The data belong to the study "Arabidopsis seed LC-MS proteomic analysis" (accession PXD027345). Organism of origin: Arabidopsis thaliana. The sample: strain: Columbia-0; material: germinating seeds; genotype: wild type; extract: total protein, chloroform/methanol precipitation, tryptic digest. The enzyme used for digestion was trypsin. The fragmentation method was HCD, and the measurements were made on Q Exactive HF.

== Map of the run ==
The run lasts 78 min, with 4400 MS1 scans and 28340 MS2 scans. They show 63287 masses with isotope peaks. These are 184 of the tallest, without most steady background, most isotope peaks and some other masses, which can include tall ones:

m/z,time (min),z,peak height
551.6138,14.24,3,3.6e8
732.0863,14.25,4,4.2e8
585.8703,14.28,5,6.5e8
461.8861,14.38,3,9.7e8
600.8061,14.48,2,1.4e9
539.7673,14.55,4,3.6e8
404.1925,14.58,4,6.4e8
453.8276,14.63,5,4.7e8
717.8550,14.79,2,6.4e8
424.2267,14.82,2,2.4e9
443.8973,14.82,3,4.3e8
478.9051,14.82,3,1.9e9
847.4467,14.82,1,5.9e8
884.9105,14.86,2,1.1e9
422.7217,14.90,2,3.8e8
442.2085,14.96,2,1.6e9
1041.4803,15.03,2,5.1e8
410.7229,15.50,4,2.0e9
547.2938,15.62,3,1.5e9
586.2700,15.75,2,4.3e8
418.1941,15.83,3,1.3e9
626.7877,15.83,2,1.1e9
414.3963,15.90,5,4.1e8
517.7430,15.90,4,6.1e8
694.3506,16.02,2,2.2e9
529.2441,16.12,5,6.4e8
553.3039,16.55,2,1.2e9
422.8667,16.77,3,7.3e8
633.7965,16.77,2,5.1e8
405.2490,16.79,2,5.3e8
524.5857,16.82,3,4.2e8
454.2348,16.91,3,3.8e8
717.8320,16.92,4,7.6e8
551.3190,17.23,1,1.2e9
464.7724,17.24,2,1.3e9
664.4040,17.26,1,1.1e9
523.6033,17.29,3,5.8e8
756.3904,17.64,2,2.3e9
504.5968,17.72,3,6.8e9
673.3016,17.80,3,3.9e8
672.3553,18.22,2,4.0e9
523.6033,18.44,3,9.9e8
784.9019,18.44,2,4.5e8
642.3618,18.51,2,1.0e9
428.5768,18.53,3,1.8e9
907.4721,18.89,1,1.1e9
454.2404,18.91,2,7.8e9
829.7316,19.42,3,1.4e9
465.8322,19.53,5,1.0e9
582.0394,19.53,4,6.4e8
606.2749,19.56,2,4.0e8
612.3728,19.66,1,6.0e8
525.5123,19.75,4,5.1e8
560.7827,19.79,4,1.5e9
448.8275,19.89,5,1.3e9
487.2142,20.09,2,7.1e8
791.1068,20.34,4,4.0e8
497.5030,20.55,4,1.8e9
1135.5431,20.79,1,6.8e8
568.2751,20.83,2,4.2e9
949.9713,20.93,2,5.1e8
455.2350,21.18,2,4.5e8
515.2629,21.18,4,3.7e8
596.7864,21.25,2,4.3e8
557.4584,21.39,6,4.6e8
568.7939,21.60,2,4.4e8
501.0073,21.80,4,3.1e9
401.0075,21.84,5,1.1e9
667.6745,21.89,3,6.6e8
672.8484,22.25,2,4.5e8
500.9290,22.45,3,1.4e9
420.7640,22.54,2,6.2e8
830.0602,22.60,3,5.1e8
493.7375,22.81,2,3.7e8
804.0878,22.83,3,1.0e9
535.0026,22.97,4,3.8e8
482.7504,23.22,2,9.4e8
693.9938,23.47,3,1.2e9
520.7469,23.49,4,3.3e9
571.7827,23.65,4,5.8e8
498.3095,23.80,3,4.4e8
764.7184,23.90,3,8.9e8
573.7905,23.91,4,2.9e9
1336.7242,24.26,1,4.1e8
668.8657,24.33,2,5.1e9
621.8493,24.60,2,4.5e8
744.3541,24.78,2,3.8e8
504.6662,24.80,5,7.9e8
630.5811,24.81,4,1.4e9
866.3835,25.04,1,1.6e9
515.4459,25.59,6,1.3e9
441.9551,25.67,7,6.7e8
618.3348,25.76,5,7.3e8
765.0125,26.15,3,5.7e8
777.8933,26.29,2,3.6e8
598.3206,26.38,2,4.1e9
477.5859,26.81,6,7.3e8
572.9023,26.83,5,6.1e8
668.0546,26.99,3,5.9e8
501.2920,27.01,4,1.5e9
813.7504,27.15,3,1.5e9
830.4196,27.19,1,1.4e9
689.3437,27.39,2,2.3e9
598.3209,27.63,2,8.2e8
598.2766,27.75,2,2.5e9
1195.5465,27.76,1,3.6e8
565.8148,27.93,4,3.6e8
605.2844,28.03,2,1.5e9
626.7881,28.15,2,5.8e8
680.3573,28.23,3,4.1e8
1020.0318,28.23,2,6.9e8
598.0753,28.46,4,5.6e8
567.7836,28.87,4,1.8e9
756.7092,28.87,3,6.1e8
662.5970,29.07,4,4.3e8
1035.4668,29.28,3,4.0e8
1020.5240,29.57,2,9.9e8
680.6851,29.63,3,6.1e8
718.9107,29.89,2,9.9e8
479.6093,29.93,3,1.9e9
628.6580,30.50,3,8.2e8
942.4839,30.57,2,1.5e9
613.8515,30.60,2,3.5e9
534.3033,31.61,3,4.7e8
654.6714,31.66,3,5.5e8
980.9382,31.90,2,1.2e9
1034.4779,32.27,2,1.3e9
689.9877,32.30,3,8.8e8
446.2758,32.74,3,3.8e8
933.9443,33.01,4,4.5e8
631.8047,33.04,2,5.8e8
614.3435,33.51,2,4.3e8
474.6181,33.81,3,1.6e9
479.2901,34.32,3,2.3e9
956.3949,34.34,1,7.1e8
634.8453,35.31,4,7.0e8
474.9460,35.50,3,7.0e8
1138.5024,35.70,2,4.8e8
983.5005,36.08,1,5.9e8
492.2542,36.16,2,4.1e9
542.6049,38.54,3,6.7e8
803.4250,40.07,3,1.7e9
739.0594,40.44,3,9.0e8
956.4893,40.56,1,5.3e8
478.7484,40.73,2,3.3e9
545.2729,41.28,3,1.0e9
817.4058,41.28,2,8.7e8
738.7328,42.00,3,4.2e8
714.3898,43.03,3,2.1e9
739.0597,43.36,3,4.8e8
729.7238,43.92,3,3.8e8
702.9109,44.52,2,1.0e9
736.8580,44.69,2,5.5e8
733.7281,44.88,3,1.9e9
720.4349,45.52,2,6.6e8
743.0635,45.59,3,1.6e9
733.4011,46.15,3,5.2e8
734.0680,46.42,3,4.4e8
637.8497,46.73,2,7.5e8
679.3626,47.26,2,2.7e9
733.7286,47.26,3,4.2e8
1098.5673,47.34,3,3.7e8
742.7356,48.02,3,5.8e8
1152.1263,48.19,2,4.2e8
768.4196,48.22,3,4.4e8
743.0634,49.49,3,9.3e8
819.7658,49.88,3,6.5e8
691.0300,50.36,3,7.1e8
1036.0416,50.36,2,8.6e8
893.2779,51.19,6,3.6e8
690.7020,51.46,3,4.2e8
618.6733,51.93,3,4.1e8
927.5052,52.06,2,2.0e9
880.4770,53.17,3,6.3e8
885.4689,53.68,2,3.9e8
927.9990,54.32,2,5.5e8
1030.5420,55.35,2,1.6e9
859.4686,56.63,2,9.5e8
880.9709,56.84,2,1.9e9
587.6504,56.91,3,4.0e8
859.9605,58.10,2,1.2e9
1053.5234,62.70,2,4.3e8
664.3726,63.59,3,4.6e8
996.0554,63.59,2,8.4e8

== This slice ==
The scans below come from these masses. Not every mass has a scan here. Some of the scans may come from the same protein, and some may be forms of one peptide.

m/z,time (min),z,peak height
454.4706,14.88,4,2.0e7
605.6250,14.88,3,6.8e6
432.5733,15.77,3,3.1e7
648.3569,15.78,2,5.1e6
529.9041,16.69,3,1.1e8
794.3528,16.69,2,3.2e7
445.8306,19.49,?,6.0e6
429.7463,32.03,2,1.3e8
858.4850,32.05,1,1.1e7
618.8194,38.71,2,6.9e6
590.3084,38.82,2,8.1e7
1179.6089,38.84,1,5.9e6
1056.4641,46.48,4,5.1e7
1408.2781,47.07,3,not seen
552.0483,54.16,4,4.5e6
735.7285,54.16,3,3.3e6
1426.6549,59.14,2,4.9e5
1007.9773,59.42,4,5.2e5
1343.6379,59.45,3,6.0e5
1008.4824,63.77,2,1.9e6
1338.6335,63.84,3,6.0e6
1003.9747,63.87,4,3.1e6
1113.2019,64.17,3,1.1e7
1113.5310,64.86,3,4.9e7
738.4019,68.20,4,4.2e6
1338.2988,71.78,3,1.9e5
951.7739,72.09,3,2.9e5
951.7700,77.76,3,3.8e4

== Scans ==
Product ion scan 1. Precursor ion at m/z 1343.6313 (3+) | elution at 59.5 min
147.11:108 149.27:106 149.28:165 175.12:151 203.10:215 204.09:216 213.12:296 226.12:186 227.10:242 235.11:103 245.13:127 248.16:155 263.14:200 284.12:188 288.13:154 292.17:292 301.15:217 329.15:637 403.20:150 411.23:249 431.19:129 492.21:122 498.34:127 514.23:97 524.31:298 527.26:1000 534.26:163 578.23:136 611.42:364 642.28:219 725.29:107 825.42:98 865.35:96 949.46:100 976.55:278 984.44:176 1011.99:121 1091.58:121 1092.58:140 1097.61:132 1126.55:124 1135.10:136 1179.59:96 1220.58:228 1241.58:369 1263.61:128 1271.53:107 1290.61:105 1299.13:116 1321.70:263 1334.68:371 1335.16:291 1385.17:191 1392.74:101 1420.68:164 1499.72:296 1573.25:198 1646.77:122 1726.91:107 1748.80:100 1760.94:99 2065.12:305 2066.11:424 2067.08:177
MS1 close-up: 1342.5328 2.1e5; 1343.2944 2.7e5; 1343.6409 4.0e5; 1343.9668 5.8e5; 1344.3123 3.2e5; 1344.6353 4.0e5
Annotated peaks:
147.11 → y1 +K
248.16 → y2 +T
411.23 → y3 +Y
524.31 → y4 +I
825.42 → y6 +WD
1179.59 → y10
1011.99 → y18^2+
1263.61 → y22^2+
1299.13 → y23^2+ +A
1385.17 → y25^2+ +TA
1420.68 → y26^2+ +A
1499.72 → y28^2+ +GT
1573.25 → y29^2+ +F
1646.77 → y30^2+ +M(ox)
1748.80 → y32^2+ +GF
1241.58 → y34^3+ +PE
403.20 → b4
1290.61 → y23-NH3^2+
288.13 → b3-H2O
514.23 → b5-H2O
865.35 → b8-H2O
284.12 → internal PEG
431.19 → internal FPEG
578.23 → internal PEGFM(ox)
725.29 → internal PEGFM(ox)F
Peptide candidates:
  ASFPEGFM(ox)FGTATAAFQVEGAVNEGC(cam)RGPSLWDIYTK isolated at M+1 [90%]
Source protein: Beta-glucosidase 19 (BGLU19, Q9LIF9)

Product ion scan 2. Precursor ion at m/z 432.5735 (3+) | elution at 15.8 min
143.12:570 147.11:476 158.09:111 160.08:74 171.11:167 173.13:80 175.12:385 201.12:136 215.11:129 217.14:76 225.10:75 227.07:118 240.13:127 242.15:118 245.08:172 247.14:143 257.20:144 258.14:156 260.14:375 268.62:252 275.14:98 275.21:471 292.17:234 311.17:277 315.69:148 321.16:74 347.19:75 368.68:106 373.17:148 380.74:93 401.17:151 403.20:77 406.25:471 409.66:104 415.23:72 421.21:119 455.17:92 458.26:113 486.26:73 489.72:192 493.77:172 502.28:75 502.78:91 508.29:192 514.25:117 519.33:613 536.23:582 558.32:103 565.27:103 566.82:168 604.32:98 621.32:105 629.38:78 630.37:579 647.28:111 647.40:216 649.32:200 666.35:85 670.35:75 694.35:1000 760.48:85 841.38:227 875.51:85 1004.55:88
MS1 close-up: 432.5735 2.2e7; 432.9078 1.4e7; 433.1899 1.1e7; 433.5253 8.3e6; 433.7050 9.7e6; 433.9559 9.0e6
Annotated peaks:
147.11 → y1 +K
275.21 → y2 +K
406.25 → y3 +M
519.33 → y4 +L
647.40 → y5 +Q
760.48 → y6 +I
380.74 → y6^2+
875.51 → y7 +D
1004.55 → y8 +E
502.78 → y8^2+
566.82 → y9^2+ +K
292.17 → b2 +YK
421.21 → b3 +E
536.23 → b4 +D
268.62 → b4^2+
649.32 → b5 +I
257.20 → y2-H2O
630.37 → y5-NH3
315.69 → y5-NH3^2+
493.77 → y8-H2O^2+
558.32 → y9-NH3^2+
275.14 → b2-NH3
403.20 → b3-H2O
621.32 → a5
227.07 → internal ED-H2O
240.13 → internal KE-H2O
242.15 → internal IQ
245.08 → internal ED
258.14 → internal KE
260.14 → internal MK
373.17 → internal KED
486.26 → internal KEDI
Peptide candidates:
  YKEDIQLMKK [99%]
Source protein: Beta-glucosidase 19 (BGLU19, Q9LIF9)

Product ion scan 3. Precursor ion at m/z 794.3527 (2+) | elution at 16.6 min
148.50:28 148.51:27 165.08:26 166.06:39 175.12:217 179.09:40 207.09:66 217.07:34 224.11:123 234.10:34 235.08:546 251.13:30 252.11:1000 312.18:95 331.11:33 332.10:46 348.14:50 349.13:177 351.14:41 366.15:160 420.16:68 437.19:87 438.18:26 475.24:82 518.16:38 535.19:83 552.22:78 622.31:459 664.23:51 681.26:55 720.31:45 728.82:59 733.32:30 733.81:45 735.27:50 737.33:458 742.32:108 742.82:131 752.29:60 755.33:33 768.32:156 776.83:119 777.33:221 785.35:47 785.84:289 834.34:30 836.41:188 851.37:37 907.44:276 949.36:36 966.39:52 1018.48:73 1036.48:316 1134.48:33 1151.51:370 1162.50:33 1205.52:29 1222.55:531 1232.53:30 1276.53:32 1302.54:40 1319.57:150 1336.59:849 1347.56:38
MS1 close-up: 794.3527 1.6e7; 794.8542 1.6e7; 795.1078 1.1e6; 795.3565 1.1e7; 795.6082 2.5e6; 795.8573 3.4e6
Annotated peaks:
175.12 → y1 +R
312.18 → y2 +H
475.24 → y3 +Y
622.31 → y4 +F
737.33 → y5 +D
836.41 → y6 +V
907.44 → y7 +A
1036.48 → y8 +E
1151.51 → y9 +D
1222.55 → y10 +A
1336.59 → y11 +N
252.11 → b2 +NH
366.15 → b3 +N
437.19 → b4 +A
552.22 → b5 +D
681.26 → b6 +E
752.29 → b7 +A
851.37 → b8 +V
966.39 → b9 +D
1276.53 → b11 +FY
720.31 → y5-NH3
1018.48 → y8-H2O
1134.48 → y9-NH3
1205.52 → y10-NH3
1319.57 → y11-NH3
728.82 → y12-NH3^2+
234.10 → b2-H2O
235.08 → b2-NH3
348.14 → b3-H2O
349.13 → b3-NH3
420.16 → b4-NH3
535.19 → b5-NH3
664.23 → b6-NH3
735.27 → b7-NH3
834.34 → b8-NH3
949.36 → b9-NH3
224.11 → a2
785.35 → precursor-H2O^2+
785.84 → precursor-NH3^2+
438.18 → internal HNAD
Peptide candidates:
  NHNADEAVDFYHR [99%]
Source protein: Beta-glucosidase 19 (BGLU19, Q9LIF9)

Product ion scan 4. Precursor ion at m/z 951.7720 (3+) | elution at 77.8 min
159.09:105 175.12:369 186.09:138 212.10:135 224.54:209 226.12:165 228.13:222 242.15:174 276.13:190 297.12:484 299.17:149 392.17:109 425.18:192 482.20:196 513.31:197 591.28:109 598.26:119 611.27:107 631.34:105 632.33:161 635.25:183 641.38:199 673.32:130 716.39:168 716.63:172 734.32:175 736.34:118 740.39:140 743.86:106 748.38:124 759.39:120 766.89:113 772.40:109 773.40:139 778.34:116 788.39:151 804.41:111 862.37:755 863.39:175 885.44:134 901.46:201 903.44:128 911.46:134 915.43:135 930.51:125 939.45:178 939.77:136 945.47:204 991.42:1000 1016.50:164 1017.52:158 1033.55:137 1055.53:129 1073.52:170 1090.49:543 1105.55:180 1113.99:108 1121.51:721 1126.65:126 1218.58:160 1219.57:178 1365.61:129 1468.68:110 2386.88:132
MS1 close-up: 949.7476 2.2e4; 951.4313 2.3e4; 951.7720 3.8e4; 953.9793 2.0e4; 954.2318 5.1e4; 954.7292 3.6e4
Annotated peaks:
175.12 → y1 +R
392.17 → y3 +GC(cam)
635.25 → y5 +NE
734.32 → y6 +V
862.37 → y8 +GA
991.42 → y9 +E
1090.49 → y10 +V
1365.61 → y12 +FQ
736.34 → b7
1468.68 → b15-H2O
228.13 → internal GAV
Peptide candidates:
  ASFPEGFMFGTATAAFQVEGAVNEGC(cam)R isolated at M+2 [90%]
Source protein: Beta-glucosidase 19 (BGLU19, Q9LIF9)

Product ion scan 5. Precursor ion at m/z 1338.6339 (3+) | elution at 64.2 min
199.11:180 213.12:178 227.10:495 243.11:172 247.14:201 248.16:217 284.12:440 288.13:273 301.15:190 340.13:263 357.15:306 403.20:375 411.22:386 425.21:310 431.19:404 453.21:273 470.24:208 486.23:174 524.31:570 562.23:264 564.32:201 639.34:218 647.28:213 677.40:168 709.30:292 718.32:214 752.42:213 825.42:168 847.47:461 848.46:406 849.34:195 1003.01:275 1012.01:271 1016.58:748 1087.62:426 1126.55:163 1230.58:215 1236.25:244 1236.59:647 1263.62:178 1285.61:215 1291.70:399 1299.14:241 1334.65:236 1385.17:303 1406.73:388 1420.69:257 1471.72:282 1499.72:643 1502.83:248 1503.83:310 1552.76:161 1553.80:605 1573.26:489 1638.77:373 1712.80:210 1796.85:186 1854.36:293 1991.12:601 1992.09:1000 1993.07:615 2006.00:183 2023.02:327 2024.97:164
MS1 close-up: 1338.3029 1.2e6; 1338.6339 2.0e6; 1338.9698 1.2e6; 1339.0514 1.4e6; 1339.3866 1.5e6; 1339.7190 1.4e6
Annotated peaks:
248.16 → y2 +TK
411.22 → y3 +Y
524.31 → y4 +I
639.34 → y5 +D
825.42 → y6 +W
1552.76 → y13
1263.62 → y22^2+
1299.14 → y23^2+ +A
1334.65 → y24^2+ +A
1385.17 → y25^2+ +T
1420.69 → y26^2+ +A
1499.72 → y28^2+ +GT
1573.26 → y29^2+ +F
1638.77 → y30^2+ +M
1236.25 → y34^3+
403.20 → b4
288.13 → b3-H2O
718.32 → b7-H2O
284.12 → internal PEG
431.19 → internal FPEG
562.23 → internal PEGFM
709.30 → internal PEGFMF
1236.59 → y34^3+ 13C
Peptide candidates:
  ASFPEGFMFGTATAAFQVEGAVNEGC(cam)RGPSLWDIYTK isolated at M+2 [90%]
Source protein: Beta-glucosidase 19 (BGLU19, Q9LIF9)

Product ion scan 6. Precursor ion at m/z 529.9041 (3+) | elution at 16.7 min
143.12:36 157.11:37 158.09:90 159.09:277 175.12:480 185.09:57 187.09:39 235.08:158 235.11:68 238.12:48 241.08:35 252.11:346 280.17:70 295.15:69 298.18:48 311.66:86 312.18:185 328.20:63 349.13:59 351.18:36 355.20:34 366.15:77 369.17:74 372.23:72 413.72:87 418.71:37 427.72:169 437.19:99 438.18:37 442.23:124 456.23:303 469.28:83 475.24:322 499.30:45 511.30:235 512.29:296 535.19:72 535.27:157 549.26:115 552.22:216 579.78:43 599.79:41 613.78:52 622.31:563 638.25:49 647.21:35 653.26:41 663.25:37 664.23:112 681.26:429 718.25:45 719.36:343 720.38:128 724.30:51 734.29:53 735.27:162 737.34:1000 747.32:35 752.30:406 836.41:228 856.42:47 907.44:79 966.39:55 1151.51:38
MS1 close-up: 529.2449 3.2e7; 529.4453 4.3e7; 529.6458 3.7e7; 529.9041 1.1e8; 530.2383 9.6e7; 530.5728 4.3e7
The same neutral mass as scan 3, at another charge and at about the same time. The peaks in common include scan 3's y1, y2, y3, y4, y5, y6, y7 and y9.
Annotated peaks:
175.12 → y1 +R
312.18 → y2 +H
475.24 → y3 +Y
238.12 → y3^2+
622.31 → y4 +F
311.66 → y4^2+
737.34 → y5 +D
369.17 → y5^2+
836.41 → y6 +V
418.71 → y6^2+
907.44 → y7 +A
1151.51 → y9 +DE
252.11 → b2 +NH
366.15 → b3 +N
437.19 → b4 +A
552.22 → b5 +D
681.26 → b6 +E
752.30 → b7 +A
966.39 → b9 +VD
157.11 → y1-H2O
158.09 → y1-NH3
295.15 → y2-NH3
235.08 → b2-NH3
349.13 → b3-NH3
535.19 → b5-NH3
663.25 → b6-H2O
664.23 → b6-NH3
734.29 → b7-H2O
735.27 → b7-NH3
653.26 → a6
724.30 → a7
Peptide candidates:
  NHNADEAVDFYHR [99%]
Source protein: Beta-glucosidase 19 (BGLU19, Q9LIF9)

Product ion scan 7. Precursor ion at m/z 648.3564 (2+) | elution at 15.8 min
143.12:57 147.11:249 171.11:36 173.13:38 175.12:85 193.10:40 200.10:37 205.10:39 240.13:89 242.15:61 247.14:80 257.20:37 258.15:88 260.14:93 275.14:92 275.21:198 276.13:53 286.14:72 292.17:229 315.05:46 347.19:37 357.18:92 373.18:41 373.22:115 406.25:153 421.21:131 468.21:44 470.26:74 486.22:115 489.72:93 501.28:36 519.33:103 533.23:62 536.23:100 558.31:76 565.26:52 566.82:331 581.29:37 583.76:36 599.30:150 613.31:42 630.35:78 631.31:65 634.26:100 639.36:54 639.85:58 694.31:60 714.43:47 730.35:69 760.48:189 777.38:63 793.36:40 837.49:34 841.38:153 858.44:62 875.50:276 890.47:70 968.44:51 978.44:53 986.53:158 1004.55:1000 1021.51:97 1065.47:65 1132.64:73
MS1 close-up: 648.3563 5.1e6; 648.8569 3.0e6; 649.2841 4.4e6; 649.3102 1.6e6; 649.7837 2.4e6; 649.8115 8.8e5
The same neutral mass as scan 2, in a different charge state and at about the same time. Shared peaks include that scan's y1, y2, y3, y4, y6, y7, y8 and y9^2+.
Annotated peaks:
147.11 → y1 +K
275.21 → y2 +K
406.25 → y3 +M
519.33 → y4 +L
760.48 → y6 +IQ
875.50 → y7 +D
1004.55 → y8 +E
1132.64 → y9 +K
566.82 → y9^2+
292.17 → b2 +YK
421.21 → b3 +E
536.23 → b4 +D
777.38 → b6 +IQ
890.47 → b7 +L
1021.51 → b8 +M
257.20 → y2-H2O
986.53 → y8-H2O
558.31 → y9-NH3^2+
275.14 → b2-NH3
631.31 → b5-H2O
639.36 → precursor-H2O^2+
240.13 → internal KE-H2O
242.15 → internal IQ
258.15 → internal KE
260.14 → internal MK
357.18 → internal DIQ
470.26 → internal DIQL
486.22 → internal EDIQ
Peptide candidates:
  YKEDIQLMKK [99%]
Source protein: Beta-glucosidase 19 (BGLU19, Q9LIF9)
Another precursor seems to contribute: MTSHFESMAEK [z=2] - y3 347.19, y5 565.26, y6 694.31, y7 841.38, y8 978.44, y9 1065.47

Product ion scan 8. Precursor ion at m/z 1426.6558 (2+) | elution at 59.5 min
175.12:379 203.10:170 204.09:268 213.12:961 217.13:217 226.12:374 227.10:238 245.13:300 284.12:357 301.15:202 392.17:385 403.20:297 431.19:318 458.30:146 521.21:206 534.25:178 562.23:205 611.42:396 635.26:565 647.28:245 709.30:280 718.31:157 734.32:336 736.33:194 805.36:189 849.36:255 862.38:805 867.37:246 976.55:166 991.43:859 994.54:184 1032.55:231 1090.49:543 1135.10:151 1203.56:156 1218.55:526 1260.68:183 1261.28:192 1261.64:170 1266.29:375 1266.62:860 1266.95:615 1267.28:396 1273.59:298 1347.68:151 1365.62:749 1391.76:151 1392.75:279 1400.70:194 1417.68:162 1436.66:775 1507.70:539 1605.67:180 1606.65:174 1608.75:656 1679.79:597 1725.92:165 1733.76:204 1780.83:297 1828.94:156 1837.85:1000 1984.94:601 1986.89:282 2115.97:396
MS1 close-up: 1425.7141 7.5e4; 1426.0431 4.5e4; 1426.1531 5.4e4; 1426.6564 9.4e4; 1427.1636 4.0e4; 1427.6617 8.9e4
Annotated peaks:
175.12 → y1 +R
392.17 → y3 +GC(cam)
521.21 → y4 +E
635.26 → y5 +N
734.32 → y6 +V
805.36 → y7 +A
862.38 → y8 +G
991.43 → y9 +E
1090.49 → y10 +V
1218.55 → y11 +Q
1365.62 → y12 +F
1436.66 → y13 +A
1507.70 → y14 +A
1608.75 → y15 +T
1679.79 → y16 +A
1780.83 → y17 +T
1837.85 → y18 +G
1984.94 → y19 +F
2115.97 → y20 +M
1273.59 → y24^2+
403.20 → b4
736.33 → b7 +EGF
867.37 → b8 +M
718.31 → b7-H2O
849.36 → b8-H2O
217.13 → internal FP-CO
227.10 → internal PE
245.13 → internal FP
284.12 → internal PEG
431.19 → internal FPEG
562.23 → internal PEGFM
709.30 → internal PEGFMF
Peptide candidates:
  ASFPEGFMFGTATAAFQVEGAVNEGC(cam)R isolated at M+1 [99%]
Source protein: Beta-glucosidase 19 (BGLU19, Q9LIF9)

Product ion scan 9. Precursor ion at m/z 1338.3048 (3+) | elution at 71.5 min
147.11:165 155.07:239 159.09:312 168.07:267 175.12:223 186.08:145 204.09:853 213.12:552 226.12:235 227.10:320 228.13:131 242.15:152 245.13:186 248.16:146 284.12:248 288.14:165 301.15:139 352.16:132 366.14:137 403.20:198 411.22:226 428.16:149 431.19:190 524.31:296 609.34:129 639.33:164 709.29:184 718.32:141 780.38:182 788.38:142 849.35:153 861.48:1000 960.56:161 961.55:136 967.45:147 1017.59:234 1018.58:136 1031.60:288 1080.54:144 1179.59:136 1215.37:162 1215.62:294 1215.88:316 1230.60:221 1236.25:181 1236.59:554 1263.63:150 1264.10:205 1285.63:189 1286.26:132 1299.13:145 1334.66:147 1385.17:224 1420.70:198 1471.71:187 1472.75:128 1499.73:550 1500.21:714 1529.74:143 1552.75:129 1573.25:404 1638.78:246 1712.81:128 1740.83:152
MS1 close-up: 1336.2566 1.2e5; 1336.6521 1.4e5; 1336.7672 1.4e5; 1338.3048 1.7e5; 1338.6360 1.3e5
Annotated peaks:
147.11 → y1 +K
248.16 → y2 +T
411.22 → y3 +Y
524.31 → y4 +I
639.33 → y5 +D
1552.75 → y13
1299.13 → y23^2+
1334.66 → y24^2+ +A
1385.17 → y25^2+ +T
1420.70 → y26^2+ +A
1499.73 → y28^2+ +GT
1573.25 → y29^2+ +F
1638.78 → y30^2+ +M
1740.83 → y32^2+ +GF
1236.25 → y34^3+ +PE
403.20 → b4
288.14 → b3-H2O
718.32 → b7-H2O
849.35 → b8-H2O
228.13 → internal GAV
284.12 → internal PEG
431.19 → internal FPEG
159.09 → Imm-W
1236.59 → y34^3+ 13C
Peptide candidates:
  ASFPEGFMFGTATAAFQVEGAVNEGC(cam)RGPSLWDIYTK isolated at M+1 [90%]
Source protein: Beta-glucosidase 19 (BGLU19, Q9LIF9)

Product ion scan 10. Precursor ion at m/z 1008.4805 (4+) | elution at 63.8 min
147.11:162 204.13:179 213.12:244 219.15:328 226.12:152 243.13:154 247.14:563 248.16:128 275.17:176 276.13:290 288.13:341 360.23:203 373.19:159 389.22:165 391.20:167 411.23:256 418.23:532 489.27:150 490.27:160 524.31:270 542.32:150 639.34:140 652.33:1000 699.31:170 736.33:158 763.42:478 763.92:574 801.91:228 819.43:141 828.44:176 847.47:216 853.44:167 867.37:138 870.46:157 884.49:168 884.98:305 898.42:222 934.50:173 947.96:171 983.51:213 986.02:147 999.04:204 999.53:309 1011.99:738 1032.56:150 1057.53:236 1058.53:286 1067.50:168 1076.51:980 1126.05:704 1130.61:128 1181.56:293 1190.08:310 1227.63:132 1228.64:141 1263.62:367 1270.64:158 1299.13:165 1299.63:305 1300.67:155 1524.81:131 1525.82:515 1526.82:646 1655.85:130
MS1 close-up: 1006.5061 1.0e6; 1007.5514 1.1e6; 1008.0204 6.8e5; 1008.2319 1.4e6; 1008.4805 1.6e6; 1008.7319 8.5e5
Annotated peaks:
147.11 → y1 +K
248.16 → y2 +T
411.23 → y3 +Y
524.31 → y4 +I
639.34 → y5 +D
898.42 → y15^2+
947.96 → y16^2+ +V
1011.99 → y18^2+ +GA
1076.51 → y19^2+ +E
1126.05 → y20^2+ +V
1190.08 → y21^2+ +Q
1263.62 → y22^2+ +F
1299.13 → y23^2+ +A
736.33 → b7
1067.50 → y19-H2O^2+
1181.56 → y21-NH3^2+
288.13 → b3-H2O
391.20 → internal TAAF
1299.63 → y23^2+ 13C
Peptide candidates:
  ASFPEGFM(ox)FGTATAAFQVEGAVNEGC(cam)RGPSLWDIYTK isolated at M+3 [90%]
Source protein: Beta-glucosidase 19 (BGLU19, Q9LIF9)

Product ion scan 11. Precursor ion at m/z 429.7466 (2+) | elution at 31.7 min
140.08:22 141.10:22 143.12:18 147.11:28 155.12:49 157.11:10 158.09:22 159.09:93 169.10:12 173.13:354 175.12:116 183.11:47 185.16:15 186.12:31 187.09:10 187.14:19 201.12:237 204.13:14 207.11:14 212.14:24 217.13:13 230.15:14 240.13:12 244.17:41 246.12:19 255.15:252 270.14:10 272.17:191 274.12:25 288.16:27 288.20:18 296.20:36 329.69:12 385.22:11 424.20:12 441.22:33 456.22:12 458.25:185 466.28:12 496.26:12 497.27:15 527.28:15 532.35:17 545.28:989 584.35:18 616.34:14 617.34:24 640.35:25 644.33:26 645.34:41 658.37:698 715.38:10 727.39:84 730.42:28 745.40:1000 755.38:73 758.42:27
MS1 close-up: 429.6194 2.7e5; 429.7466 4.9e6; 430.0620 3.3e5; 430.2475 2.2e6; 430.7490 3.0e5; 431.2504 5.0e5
Annotated peaks:
175.12 → y1 +R
272.17 → y2 +P
458.25 → y3 +W
545.28 → y4 +S
658.37 → y5 +I
329.69 → y5^2+
745.40 → y6 +S
201.12 → b2 +LS
157.11 → y1-H2O
158.09 → y1-NH3
255.15 → y2-NH3
441.22 → y3-NH3
527.28 → y4-H2O
640.35 → y5-H2O
727.39 → y6-H2O
183.11 → b2-H2O
296.20 → b3-H2O
173.13 → a2
246.12 → internal SW-CO
270.14 → internal SIS-H2O
274.12 → internal SW
288.16 → internal SIS
159.09 → Imm-W
Peptide candidates:
  LSISWPR [99%]
Source protein: Beta-glucosidase 19 (BGLU19, Q9LIF9)

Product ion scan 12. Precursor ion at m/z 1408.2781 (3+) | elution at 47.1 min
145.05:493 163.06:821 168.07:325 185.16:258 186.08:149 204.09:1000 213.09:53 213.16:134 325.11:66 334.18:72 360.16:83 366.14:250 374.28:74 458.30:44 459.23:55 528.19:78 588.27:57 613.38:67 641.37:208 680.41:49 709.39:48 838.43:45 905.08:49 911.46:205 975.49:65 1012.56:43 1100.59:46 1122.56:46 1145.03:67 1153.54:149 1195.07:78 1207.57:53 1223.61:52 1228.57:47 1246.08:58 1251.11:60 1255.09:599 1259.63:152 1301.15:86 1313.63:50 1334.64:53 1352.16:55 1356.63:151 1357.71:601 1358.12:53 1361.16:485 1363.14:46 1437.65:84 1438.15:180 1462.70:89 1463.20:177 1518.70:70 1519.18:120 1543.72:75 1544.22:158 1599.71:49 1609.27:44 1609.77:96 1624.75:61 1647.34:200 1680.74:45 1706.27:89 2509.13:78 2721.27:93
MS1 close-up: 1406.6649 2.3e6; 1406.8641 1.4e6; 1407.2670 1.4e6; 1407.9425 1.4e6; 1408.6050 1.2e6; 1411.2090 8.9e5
Annotated peaks:
374.28 → y3 +KVK
709.39 → y6 +YGD
838.43 → y7 +E
975.49 → y8 +H
1122.56 → y9 +F
1223.61 → y10 +T
1153.54 → y19^2+
213.16 → b2 +IV
1145.03 → y19-NH3^2+
185.16 → a2
168.07 → ox HexNAc-2H2O
186.08 → ox HexNAc-H2O
204.09 → ox HexNAc
366.14 → ox HexHexNAc
528.19 → ox Hex2HexNAc
1259.63 → Y0^2+
1361.16 → Y1^2+
1462.70 → Y2^2+
1624.75 → Y4^2+
360.16 → internal PDF
459.23 → internal VPDF
588.27 → internal PDFVE
1463.20 → Y2^2+ 13C
Peptide candidates:
  IVPDFVEYAN(HexNAc2Hex8)FTFHEYGDKVK isolated at M+2 [90%]
Source protein: Beta-glucosidase 19 (BGLU19, Q9LIF9)

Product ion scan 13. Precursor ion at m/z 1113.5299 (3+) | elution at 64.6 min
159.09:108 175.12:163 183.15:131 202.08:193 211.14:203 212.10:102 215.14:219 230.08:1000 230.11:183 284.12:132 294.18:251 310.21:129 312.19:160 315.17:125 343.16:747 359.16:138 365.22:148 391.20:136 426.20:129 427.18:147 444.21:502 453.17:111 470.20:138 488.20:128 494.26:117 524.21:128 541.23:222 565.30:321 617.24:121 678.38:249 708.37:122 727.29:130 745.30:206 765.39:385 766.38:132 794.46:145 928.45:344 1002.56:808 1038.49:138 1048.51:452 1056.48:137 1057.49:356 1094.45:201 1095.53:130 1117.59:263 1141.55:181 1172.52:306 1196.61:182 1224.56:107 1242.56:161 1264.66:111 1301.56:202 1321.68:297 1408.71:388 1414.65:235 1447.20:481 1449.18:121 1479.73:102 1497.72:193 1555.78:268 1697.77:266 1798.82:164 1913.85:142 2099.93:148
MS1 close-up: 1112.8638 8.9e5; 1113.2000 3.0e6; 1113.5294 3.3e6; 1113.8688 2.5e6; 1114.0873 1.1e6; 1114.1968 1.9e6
Annotated peaks:
175.12 → y1 +R
391.20 → y3 +SE
708.37 → y6 +GFL
765.39 → y7 +G
928.45 → y8 +Y
1057.49 → y9 +E
1172.52 → y10 +D
1301.56 → y11 +E
1414.65 → y12 +L
1697.77 → y15 +PAD
1798.82 → y16 +T
1913.85 → y17 +D
2099.93 → y18 +W
1447.20 → y25^2+
1497.72 → y26^2+ +T
230.08 → b2 +ND
343.16 → b3 +I
444.21 → b4 +T
426.20 → b4-H2O
427.18 → b4-NH3
202.08 → a2
315.17 → a3
183.15 → internal PL-CO
211.14 → internal PL
215.14 → internal IT
284.12 → internal PAD
310.21 → internal PLV
312.19 → internal ITP
159.09 → Imm-W
Peptide candidates:
  NDITPLVTVFHWDTPADLEDEYGGFLSER isolated at M+2 [99%]
Source protein: Beta-glucosidase 19 (BGLU19, Q9LIF9)
Another precursor seems to contribute: TQEEEQPLTWPSGNNAFSGFDPNIIAEAFK [z=3] - b2 230.11, y2 294.18, b3 359.16, y3 365.22, b4 488.20, y5 565.30, b5 617.24, y6 678.38, b6 745.30, y9 1002.56, b9 1056.48, y10 1117.59, b10 1242.56, y11 1264.66, y12 1321.68, y13 1408.71, y14 1555.78

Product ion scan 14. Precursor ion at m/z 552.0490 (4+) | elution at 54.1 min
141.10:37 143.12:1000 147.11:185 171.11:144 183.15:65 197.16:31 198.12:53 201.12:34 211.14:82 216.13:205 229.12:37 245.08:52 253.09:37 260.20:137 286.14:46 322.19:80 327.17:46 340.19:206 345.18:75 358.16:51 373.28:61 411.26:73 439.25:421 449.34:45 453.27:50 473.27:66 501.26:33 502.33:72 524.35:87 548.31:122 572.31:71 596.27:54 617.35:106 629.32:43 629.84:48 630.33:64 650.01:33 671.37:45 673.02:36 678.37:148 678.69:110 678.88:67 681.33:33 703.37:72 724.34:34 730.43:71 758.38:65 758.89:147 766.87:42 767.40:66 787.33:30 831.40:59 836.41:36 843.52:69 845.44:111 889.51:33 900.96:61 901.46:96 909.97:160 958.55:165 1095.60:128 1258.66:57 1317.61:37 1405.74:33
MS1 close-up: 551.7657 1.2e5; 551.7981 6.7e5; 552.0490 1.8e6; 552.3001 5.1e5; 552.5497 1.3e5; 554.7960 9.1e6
Annotated peaks:
147.11 → y1 +K
260.20 → y2 +L
373.28 → y3 +L
502.33 → y4 +E
617.35 → y5 +D
730.43 → y6 +I
843.52 → y7 +L
958.55 → y8 +D
1095.60 → y9 +H
548.31 → y9^2+
1258.66 → y10 +Y
629.84 → y10^2+
1405.74 → y11 +F
703.37 → y11^2+
767.40 → y12^2+ +Q
845.44 → y14^2+ +GV
909.97 → y15^2+ +E
678.69 → y17^3+ +SK
171.11 → b2 +GI
572.31 → b6
671.37 → b7 +V
681.33 → b12^2+
758.89 → y12-NH3^2+
900.96 → y15-H2O^2+
901.46 → y15-NH3^2+
143.12 → a2
198.12 → internal SK-H2O
201.12 → internal IS
216.13 → internal SK
229.12 → internal DL
245.08 → internal DE
253.09 → internal HD
286.14 → internal EGV
327.17 → internal SKE-H2O
345.18 → internal SKE
358.16 → internal IDE
630.33 → y10^2+ 13C
Peptide candidates:
  GISKEGVQFYHDLIDELLK isolated at M+1 [99%]
Source protein: Beta-glucosidase 19 (BGLU19, Q9LIF9)

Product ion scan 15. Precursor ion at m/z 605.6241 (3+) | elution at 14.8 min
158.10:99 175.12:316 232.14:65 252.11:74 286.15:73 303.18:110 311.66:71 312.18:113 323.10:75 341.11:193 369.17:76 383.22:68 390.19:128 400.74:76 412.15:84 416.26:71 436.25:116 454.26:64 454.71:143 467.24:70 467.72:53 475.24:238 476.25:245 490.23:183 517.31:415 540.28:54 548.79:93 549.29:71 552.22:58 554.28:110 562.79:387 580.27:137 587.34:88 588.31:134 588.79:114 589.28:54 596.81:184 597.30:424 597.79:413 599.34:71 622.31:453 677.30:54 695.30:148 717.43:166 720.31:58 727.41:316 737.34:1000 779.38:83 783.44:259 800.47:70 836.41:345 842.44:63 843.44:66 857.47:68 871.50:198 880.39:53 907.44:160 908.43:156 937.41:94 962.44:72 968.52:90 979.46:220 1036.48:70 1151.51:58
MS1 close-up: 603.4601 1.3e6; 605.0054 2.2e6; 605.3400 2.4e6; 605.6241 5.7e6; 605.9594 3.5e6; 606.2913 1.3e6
Compared with scan 3, the neutral mass is about 227.16 Da heavier. Recurring here: that scan's y2, y3, y4, y5, y6, y7, y8 and y9. Moved by the same mass: scan 3's b5 to 779.38 (b7 here), b6 to 908.43 (b8 here), b7 to 979.46 (b9 here).
Annotated peaks:
312.18 → y2 +HR
475.24 → y3 +Y
622.31 → y4 +F
311.66 → y4^2+
737.34 → y5 +D
369.17 → y5^2+
836.41 → y6 +V
907.44 → y7 +A
1036.48 → y8 +E
1151.51 → y9 +D
779.38 → b7
390.19 → b7^2+
908.43 → b8 +E
454.71 → b8^2+
979.46 → b9 +A
490.23 → b9^2+
720.31 → y5-NH3
962.44 → b9-NH3
Peptide candidates:
  VKNHNADEAVDFYHR [99%]
Source protein: Beta-glucosidase 19 (BGLU19, Q9LIF9)

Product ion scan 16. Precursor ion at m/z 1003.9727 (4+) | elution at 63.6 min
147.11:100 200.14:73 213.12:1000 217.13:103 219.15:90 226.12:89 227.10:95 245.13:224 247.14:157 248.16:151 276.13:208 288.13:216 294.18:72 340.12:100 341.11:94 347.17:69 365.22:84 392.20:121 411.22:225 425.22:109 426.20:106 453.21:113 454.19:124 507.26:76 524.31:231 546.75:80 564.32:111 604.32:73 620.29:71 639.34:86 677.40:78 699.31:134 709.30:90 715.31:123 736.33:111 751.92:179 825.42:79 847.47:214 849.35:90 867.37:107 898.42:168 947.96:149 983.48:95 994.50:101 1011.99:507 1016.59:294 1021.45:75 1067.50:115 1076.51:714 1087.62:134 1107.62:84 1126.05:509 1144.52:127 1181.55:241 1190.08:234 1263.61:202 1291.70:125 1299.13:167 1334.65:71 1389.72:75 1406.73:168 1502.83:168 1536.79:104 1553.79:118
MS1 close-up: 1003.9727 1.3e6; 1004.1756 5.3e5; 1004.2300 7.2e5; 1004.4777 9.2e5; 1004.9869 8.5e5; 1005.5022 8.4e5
Annotated peaks:
147.11 → y1 +K
248.16 → y2 +T
411.22 → y3 +Y
524.31 → y4 +I
639.34 → y5 +D
825.42 → y6 +W
898.42 → y15^2+
947.96 → y16^2+ +V
983.48 → y17^2+ +A
1011.99 → y18^2+ +G
1076.51 → y19^2+ +E
1126.05 → y20^2+ +V
1190.08 → y21^2+ +Q
1263.61 → y22^2+ +F
1299.13 → y23^2+ +A
1334.65 → y24^2+ +A
736.33 → b7
867.37 → b8 +M
1067.50 → y19-H2O^2+
1181.55 → y21-NH3^2+
288.13 → b3-H2O
217.13 → internal FP-CO
227.10 → internal PE
245.13 → internal FP
276.13 → internal FQ
347.17 → internal AFQ
709.30 → internal PEGFMF
Peptide candidates:
  ASFPEGFMFGTATAAFQVEGAVNEGC(cam)RGPSLWDIYTK isolated at M+1 [99%]
Source protein: Beta-glucosidase 19 (BGLU19, Q9LIF9)

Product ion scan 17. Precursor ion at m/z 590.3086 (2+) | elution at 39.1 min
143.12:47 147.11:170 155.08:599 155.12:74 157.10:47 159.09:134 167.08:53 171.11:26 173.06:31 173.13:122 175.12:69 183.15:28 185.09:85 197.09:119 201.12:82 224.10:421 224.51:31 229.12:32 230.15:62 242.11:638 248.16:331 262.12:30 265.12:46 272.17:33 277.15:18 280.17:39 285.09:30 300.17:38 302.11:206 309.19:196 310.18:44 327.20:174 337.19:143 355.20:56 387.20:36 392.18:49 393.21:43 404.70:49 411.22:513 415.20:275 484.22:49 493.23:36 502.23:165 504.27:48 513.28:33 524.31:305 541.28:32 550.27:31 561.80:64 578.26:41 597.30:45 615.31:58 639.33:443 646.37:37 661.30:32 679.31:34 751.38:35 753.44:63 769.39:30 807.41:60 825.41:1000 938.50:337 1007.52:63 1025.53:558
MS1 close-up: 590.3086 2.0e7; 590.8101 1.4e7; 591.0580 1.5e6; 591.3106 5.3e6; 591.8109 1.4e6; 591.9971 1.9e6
Annotated peaks:
147.11 → y1 +K
248.16 → y2 +T
411.22 → y3 +Y
524.31 → y4 +I
639.33 → y5 +D
825.41 → y6 +W
938.50 → y7 +L
1025.53 → y8 +S
561.80 → y9^2+ +P
155.08 → b2 +GP
242.11 → b3 +S
355.20 → b4 +L
541.28 → b5 +W
769.39 → b7 +DI
230.15 → y2-H2O
393.21 → y3-H2O
807.41 → y6-H2O
404.70 → y6-NH3^2+
1007.52 → y8-H2O
504.27 → y8-H2O^2+
224.10 → b3-H2O
337.19 → b4-H2O
751.38 → b7-H2O
327.20 → a4
513.28 → a5
157.10 → internal PS-CO
167.08 → internal PS-H2O
173.13 → internal SL-CO
185.09 → internal PS
201.12 → internal SL
229.12 → internal DI
265.12 → internal YT
272.17 → internal LW-CO
277.15 → internal IY
300.17 → internal LW
302.11 → internal WD
387.20 → internal SLW
392.18 → internal DIY
415.20 → internal LWD
493.23 → internal DIYT
502.23 → internal SLWD
578.26 → internal WDIY
159.09 → Imm-W
Peptide candidates:
  GPSLWDIYTK [99%]
Source protein: Beta-glucosidase 19 (BGLU19, Q9LIF9)

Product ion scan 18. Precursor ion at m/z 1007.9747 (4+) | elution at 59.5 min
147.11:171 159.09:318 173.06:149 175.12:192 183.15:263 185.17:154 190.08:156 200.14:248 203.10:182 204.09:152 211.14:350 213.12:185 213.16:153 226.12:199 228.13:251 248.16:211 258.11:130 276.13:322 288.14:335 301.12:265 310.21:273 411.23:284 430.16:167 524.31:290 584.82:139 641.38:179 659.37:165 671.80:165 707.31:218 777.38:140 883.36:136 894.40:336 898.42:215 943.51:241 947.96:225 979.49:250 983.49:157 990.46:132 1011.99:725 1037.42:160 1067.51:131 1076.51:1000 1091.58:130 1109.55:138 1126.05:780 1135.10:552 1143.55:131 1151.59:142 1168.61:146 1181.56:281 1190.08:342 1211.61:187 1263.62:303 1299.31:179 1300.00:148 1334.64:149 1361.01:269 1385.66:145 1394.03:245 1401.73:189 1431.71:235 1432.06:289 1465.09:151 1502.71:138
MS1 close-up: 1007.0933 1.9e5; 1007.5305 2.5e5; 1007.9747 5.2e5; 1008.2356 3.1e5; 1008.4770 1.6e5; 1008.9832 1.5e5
Annotated peaks:
147.11 → y1 +K
248.16 → y2 +T
411.23 → y3 +Y
524.31 → y4 +I
898.42 → y15^2+
947.96 → y16^2+ +V
983.49 → y17^2+ +A
1011.99 → y18^2+ +G
1076.51 → y19^2+ +E
1126.05 → y20^2+ +V
1190.08 → y21^2+ +Q
1263.62 → y22^2+ +F
1334.64 → y24^2+ +AA
883.36 → b8
1067.51 → y19-H2O^2+
1181.56 → y21-NH3^2+
288.14 → b3-H2O
228.13 → internal GAV
258.11 → internal EGA
301.12 → internal NEG
159.09 → Imm-W
Peptide candidates:
  ASFPEGFM(ox)FGTATAAFQVEGAVNEGC(cam)RGPSLWDIYTK isolated at M+1 [90%]
Source protein: Beta-glucosidase 19 (BGLU19, Q9LIF9)

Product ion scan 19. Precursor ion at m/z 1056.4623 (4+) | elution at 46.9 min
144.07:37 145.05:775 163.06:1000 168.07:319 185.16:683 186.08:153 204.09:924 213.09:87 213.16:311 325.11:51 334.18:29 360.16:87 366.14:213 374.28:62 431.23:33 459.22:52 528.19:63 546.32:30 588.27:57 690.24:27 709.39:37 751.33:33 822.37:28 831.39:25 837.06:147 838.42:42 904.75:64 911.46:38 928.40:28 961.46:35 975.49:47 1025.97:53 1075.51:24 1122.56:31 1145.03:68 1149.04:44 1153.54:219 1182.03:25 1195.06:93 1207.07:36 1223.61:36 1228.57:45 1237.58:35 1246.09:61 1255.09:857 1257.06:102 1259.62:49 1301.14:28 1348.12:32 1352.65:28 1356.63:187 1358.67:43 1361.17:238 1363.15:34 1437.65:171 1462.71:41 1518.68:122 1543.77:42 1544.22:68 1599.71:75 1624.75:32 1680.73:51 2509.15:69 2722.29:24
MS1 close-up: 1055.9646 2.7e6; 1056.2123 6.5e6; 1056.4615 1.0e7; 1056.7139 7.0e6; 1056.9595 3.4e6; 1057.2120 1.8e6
Annotated peaks:
374.28 → y3 +KVK
546.32 → y5 +GD
709.39 → y6 +Y
975.49 → y8 +HE
1122.56 → y9 +F
1223.61 → y10 +T
1153.54 → y19^2+
213.16 → b2 +IV
1352.65 → y11-H2O
1145.03 → y19-NH3^2+
185.16 → a2
144.07 → ox HexNAc fragment
168.07 → ox HexNAc-2H2O
186.08 → ox HexNAc-H2O
204.09 → ox HexNAc
366.14 → ox HexHexNAc
528.19 → ox Hex2HexNAc
1259.62 → Y0^2+
1361.17 → Y1^2+
1462.71 → Y2^2+
1624.75 → Y4^2+
213.09 → internal PD
360.16 → internal PDF
459.22 → internal VPDF
588.27 → internal PDFVE
751.33 → internal PDFVEY
Peptide candidates:
  IVPDFVEYAN(HexNAc2Hex8)FTFHEYGDKVK isolated at M+2 [90%]
Source protein: Beta-glucosidase 19 (BGLU19, Q9LIF9)

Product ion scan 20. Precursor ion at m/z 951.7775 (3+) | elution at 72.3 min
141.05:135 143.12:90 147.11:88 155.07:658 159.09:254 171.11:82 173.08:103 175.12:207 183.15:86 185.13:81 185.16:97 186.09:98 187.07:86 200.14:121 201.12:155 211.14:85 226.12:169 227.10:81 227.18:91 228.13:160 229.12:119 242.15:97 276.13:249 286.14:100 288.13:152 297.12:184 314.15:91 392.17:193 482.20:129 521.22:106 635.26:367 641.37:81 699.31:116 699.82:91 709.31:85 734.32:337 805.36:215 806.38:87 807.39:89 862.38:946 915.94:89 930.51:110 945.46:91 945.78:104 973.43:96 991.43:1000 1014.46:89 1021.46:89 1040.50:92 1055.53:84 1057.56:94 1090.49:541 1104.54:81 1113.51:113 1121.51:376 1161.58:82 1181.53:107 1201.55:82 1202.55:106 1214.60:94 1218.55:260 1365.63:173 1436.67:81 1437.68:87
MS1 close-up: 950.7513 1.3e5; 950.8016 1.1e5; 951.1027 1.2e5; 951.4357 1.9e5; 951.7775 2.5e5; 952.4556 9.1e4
Annotated peaks:
175.12 → y1 +R
392.17 → y3 +GC(cam)
521.22 → y4 +E
635.26 → y5 +N
734.32 → y6 +V
805.36 → y7 +A
862.38 → y8 +G
991.43 → y9 +E
1090.49 → y10 +V
1218.55 → y11 +Q
1365.63 → y12 +F
1436.67 → y13 +A
1014.46 → b9
973.43 → y9-H2O
288.13 → b3-H2O
143.12 → internal AV-CO
171.11 → internal AV
187.07 → internal EG
200.14 → internal QV-CO
201.12 → internal VE-CO
227.10 → internal PE
228.13 → internal QV
229.12 → internal VE
276.13 → internal FQ
286.14 → internal VEG
1437.68 → y13 13C
Peptide candidates:
  ASFPEGFMFGTATAAFQVEGAVNEGC(cam)R isolated at M+2 [99%]
Source protein: Beta-glucosidase 19 (BGLU19, Q9LIF9)

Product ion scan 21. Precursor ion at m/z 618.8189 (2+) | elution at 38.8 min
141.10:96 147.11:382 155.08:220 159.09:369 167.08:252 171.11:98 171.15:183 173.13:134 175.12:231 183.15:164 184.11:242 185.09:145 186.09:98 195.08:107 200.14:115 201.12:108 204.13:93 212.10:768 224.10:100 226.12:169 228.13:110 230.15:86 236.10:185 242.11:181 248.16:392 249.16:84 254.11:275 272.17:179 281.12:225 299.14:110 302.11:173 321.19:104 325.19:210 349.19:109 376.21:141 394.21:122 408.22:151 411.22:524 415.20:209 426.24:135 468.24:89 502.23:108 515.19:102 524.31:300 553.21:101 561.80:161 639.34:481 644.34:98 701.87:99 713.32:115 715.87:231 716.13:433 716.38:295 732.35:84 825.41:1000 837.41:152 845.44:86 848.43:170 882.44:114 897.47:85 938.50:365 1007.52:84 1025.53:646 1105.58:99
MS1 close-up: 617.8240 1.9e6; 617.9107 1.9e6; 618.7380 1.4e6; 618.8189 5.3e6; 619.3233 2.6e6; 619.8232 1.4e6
Compared with scan 17, the neutral mass is about 57.02 Da heavier. The peaks in common include scan 17's y2, y3, y4, y5, y6, y7, y8 and y9^2+. Moved by the same mass: scan 17's b2 to 212.10, b3 to 299.14.
Annotated peaks:
147.11 → y1 +K
248.16 → y2 +T
411.22 → y3 +Y
524.31 → y4 +I
639.34 → y5 +D
825.41 → y6 +W
938.50 → y7 +L
1025.53 → y8 +S
561.80 → y9^2+ +P
212.10 → b2 +(cam)-GP
299.14 → b3 +S
713.32 → b6 +LWD
230.15 → y2-H2O
1007.52 → y8-H2O
281.12 → b3-H2O
394.21 → b4-H2O
184.11 → a2
167.08 → internal PS-H2O
173.13 → internal SL-CO
185.09 → internal PS
201.12 → internal SL
302.11 → internal WD
415.20 → internal LWD
502.23 → internal SLWD
159.09 → Imm-W
Peptide candidates:
  (cam)-GPSLWDIYTK [75%]
Source protein: Beta-glucosidase 19 (BGLU19, Q9LIF9), if the peptide is right

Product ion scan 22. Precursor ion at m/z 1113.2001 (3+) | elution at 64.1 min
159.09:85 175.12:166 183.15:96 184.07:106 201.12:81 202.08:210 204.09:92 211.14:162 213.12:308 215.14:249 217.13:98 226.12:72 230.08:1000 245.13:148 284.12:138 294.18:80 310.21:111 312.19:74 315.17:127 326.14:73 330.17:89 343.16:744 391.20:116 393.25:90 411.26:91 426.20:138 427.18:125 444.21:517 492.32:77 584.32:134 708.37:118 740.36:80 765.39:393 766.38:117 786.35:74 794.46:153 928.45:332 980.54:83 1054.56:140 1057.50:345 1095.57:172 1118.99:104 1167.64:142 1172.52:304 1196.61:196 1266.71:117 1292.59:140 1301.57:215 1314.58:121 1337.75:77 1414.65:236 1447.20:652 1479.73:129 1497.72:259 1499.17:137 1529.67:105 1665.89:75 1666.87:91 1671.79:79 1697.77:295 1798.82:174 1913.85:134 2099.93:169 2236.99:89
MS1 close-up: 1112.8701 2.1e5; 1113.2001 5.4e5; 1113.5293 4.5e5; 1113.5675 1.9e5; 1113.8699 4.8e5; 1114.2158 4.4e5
Annotated peaks:
175.12 → y1 +R
391.20 → y3 +SE
708.37 → y6 +GFL
765.39 → y7 +G
928.45 → y8 +Y
1057.50 → y9 +E
1172.52 → y10 +D
1301.57 → y11 +E
1414.65 → y12 +L
1529.67 → y13 +D
1697.77 → y15 +PA
1798.82 → y16 +T
1913.85 → y17 +D
2099.93 → y18 +W
2236.99 → y19 +H
1118.99 → y19^2+
1292.59 → y22^2+ +TVF
1447.20 → y25^2+ +PLV
1497.72 → y26^2+ +T
230.08 → b2 +ND
343.16 → b3 +I
444.21 → b4 +T
326.14 → b3-NH3
426.20 → b4-H2O
427.18 → b4-NH3
202.08 → a2
315.17 → a3
183.15 → internal PL-CO
201.12 → internal VT
211.14 → internal PL
215.14 → internal IT
284.12 → internal PAD
294.18 → internal ITP-H2O
310.21 → internal PLV
312.19 → internal ITP
330.17 → internal DIT
411.26 → internal TPLV
159.09 → Imm-W
Peptide candidates:
  NDITPLVTVFHWDTPADLEDEYGGFLSER isolated at M+1 [99%]
Source protein: Beta-glucosidase 19 (BGLU19, Q9LIF9)

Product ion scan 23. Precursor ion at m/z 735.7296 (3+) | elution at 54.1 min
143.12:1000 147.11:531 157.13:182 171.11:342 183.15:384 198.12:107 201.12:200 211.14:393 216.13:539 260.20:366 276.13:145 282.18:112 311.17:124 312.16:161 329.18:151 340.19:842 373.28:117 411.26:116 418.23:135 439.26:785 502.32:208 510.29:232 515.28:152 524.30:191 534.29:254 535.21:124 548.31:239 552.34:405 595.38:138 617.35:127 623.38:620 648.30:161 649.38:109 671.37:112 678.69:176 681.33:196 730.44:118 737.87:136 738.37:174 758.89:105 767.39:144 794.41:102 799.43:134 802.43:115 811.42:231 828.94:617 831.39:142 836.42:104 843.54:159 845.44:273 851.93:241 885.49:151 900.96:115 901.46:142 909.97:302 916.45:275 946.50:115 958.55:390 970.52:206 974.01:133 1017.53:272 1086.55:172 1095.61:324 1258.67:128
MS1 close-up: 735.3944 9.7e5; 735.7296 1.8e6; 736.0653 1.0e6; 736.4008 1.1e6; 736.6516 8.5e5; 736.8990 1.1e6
Annotated peaks:
147.11 → y1 +K
260.20 → y2 +L
373.28 → y3 +L
502.32 → y4 +E
617.35 → y5 +D
958.55 → y8 +DLI
1095.61 → y9 +H
548.31 → y9^2+
1258.67 → y10 +Y
845.44 → y14^2+
909.97 → y15^2+ +E
974.01 → y16^2+ +K
1017.53 → y17^2+ +S
678.69 → y17^3+
171.11 → b2 +GI
515.28 → b5 +SKE
671.37 → b7 +GV
799.43 → b8 +Q
946.50 → b9 +F
681.33 → b12^2+ +YHD
737.87 → b13^2+ +L
794.41 → b14^2+ +I
851.93 → b15^2+ +D
916.45 → b16^2+ +E
758.89 → y12-NH3^2+
900.96 → y15-H2O^2+
143.12 → a2
198.12 → internal SK-H2O
201.12 → internal IS
216.13 → internal SK
276.13 → internal QF
738.37 → b13^2+ 13C
901.46 → y15-H2O^2+ 13C
Peptide candidates:
  GISKEGVQFYHDLIDELLK isolated at M+1 [99%]
Source protein: Beta-glucosidase 19 (BGLU19, Q9LIF9)

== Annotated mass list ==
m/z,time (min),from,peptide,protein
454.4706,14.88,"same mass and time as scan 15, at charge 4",VKNHNADEAVDFYHR,BGLU19
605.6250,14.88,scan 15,VKNHNADEAVDFYHR,BGLU19
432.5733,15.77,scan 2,YKEDIQLMKK,BGLU19
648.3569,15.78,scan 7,YKEDIQLMKK,BGLU19
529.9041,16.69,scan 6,NHNADEAVDFYHR,BGLU19
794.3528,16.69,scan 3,NHNADEAVDFYHR,BGLU19
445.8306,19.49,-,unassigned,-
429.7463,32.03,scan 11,LSISWPR,BGLU19
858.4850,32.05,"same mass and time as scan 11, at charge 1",LSISWPR,BGLU19
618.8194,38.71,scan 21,(cam)-GPSLWDIYTK (uncertain),"BGLU19, if the peptide is right"
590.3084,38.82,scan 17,GPSLWDIYTK,BGLU19
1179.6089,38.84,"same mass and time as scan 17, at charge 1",GPSLWDIYTK,BGLU19
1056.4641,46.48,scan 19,IVPDFVEYAN(HexNAc2Hex8)FTFHEYGDKVK isolated at M+2,BGLU19
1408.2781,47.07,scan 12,IVPDFVEYAN(HexNAc2Hex8)FTFHEYGDKVK isolated at M+2,BGLU19
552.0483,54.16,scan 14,GISKEGVQFYHDLIDELLK isolated at M+1,BGLU19
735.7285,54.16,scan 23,GISKEGVQFYHDLIDELLK isolated at M+1,BGLU19
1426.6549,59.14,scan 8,ASFPEGFMFGTATAAFQVEGAVNEGC(cam)R isolated at M+1,BGLU19
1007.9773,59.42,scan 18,ASFPEGFM(ox)FGTATAAFQVEGAVNEGC(cam)RGPSLWDIYTK isolated at M+1,BGLU19
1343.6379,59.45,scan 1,ASFPEGFM(ox)FGTATAAFQVEGAVNEGC(cam)RGPSLWDIYTK isolated at M+1,BGLU19
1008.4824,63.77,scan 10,ASFPEGFM(ox)FGTATAAFQVEGAVNEGC(cam)RGPSLWDIYTK isolated at M+3,BGLU19
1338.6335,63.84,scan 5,ASFPEGFMFGTATAAFQVEGAVNEGC(cam)RGPSLWDIYTK isolated at M+2,BGLU19
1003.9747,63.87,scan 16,ASFPEGFMFGTATAAFQVEGAVNEGC(cam)RGPSLWDIYTK isolated at M+1,BGLU19
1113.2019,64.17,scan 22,NDITPLVTVFHWDTPADLEDEYGGFLSER isolated at M+1,BGLU19
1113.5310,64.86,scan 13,NDITPLVTVFHWDTPADLEDEYGGFLSER isolated at M+2,BGLU19
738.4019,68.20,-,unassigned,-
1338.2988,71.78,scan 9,ASFPEGFMFGTATAAFQVEGAVNEGC(cam)RGPSLWDIYTK isolated at M+1,BGLU19
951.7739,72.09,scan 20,ASFPEGFMFGTATAAFQVEGAVNEGC(cam)R isolated at M+2,BGLU19
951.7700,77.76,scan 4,ASFPEGFMFGTATAAFQVEGAVNEGC(cam)R isolated at M+2,BGLU19

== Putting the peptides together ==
- Scans 1, 2, 3, 4, 5, 6, 7, 8, 9, 10, 11, 12, 13, 14, 15, 16, 17, 18, 19, 20, 22 and 23: 10 peptides of Beta-glucosidase 19 (BGLU19, Q9LIF9). These scans cover residues 36-72, 78-102, 110-116 and 126-194 of its 527 residues. Scan 21 may belong here too.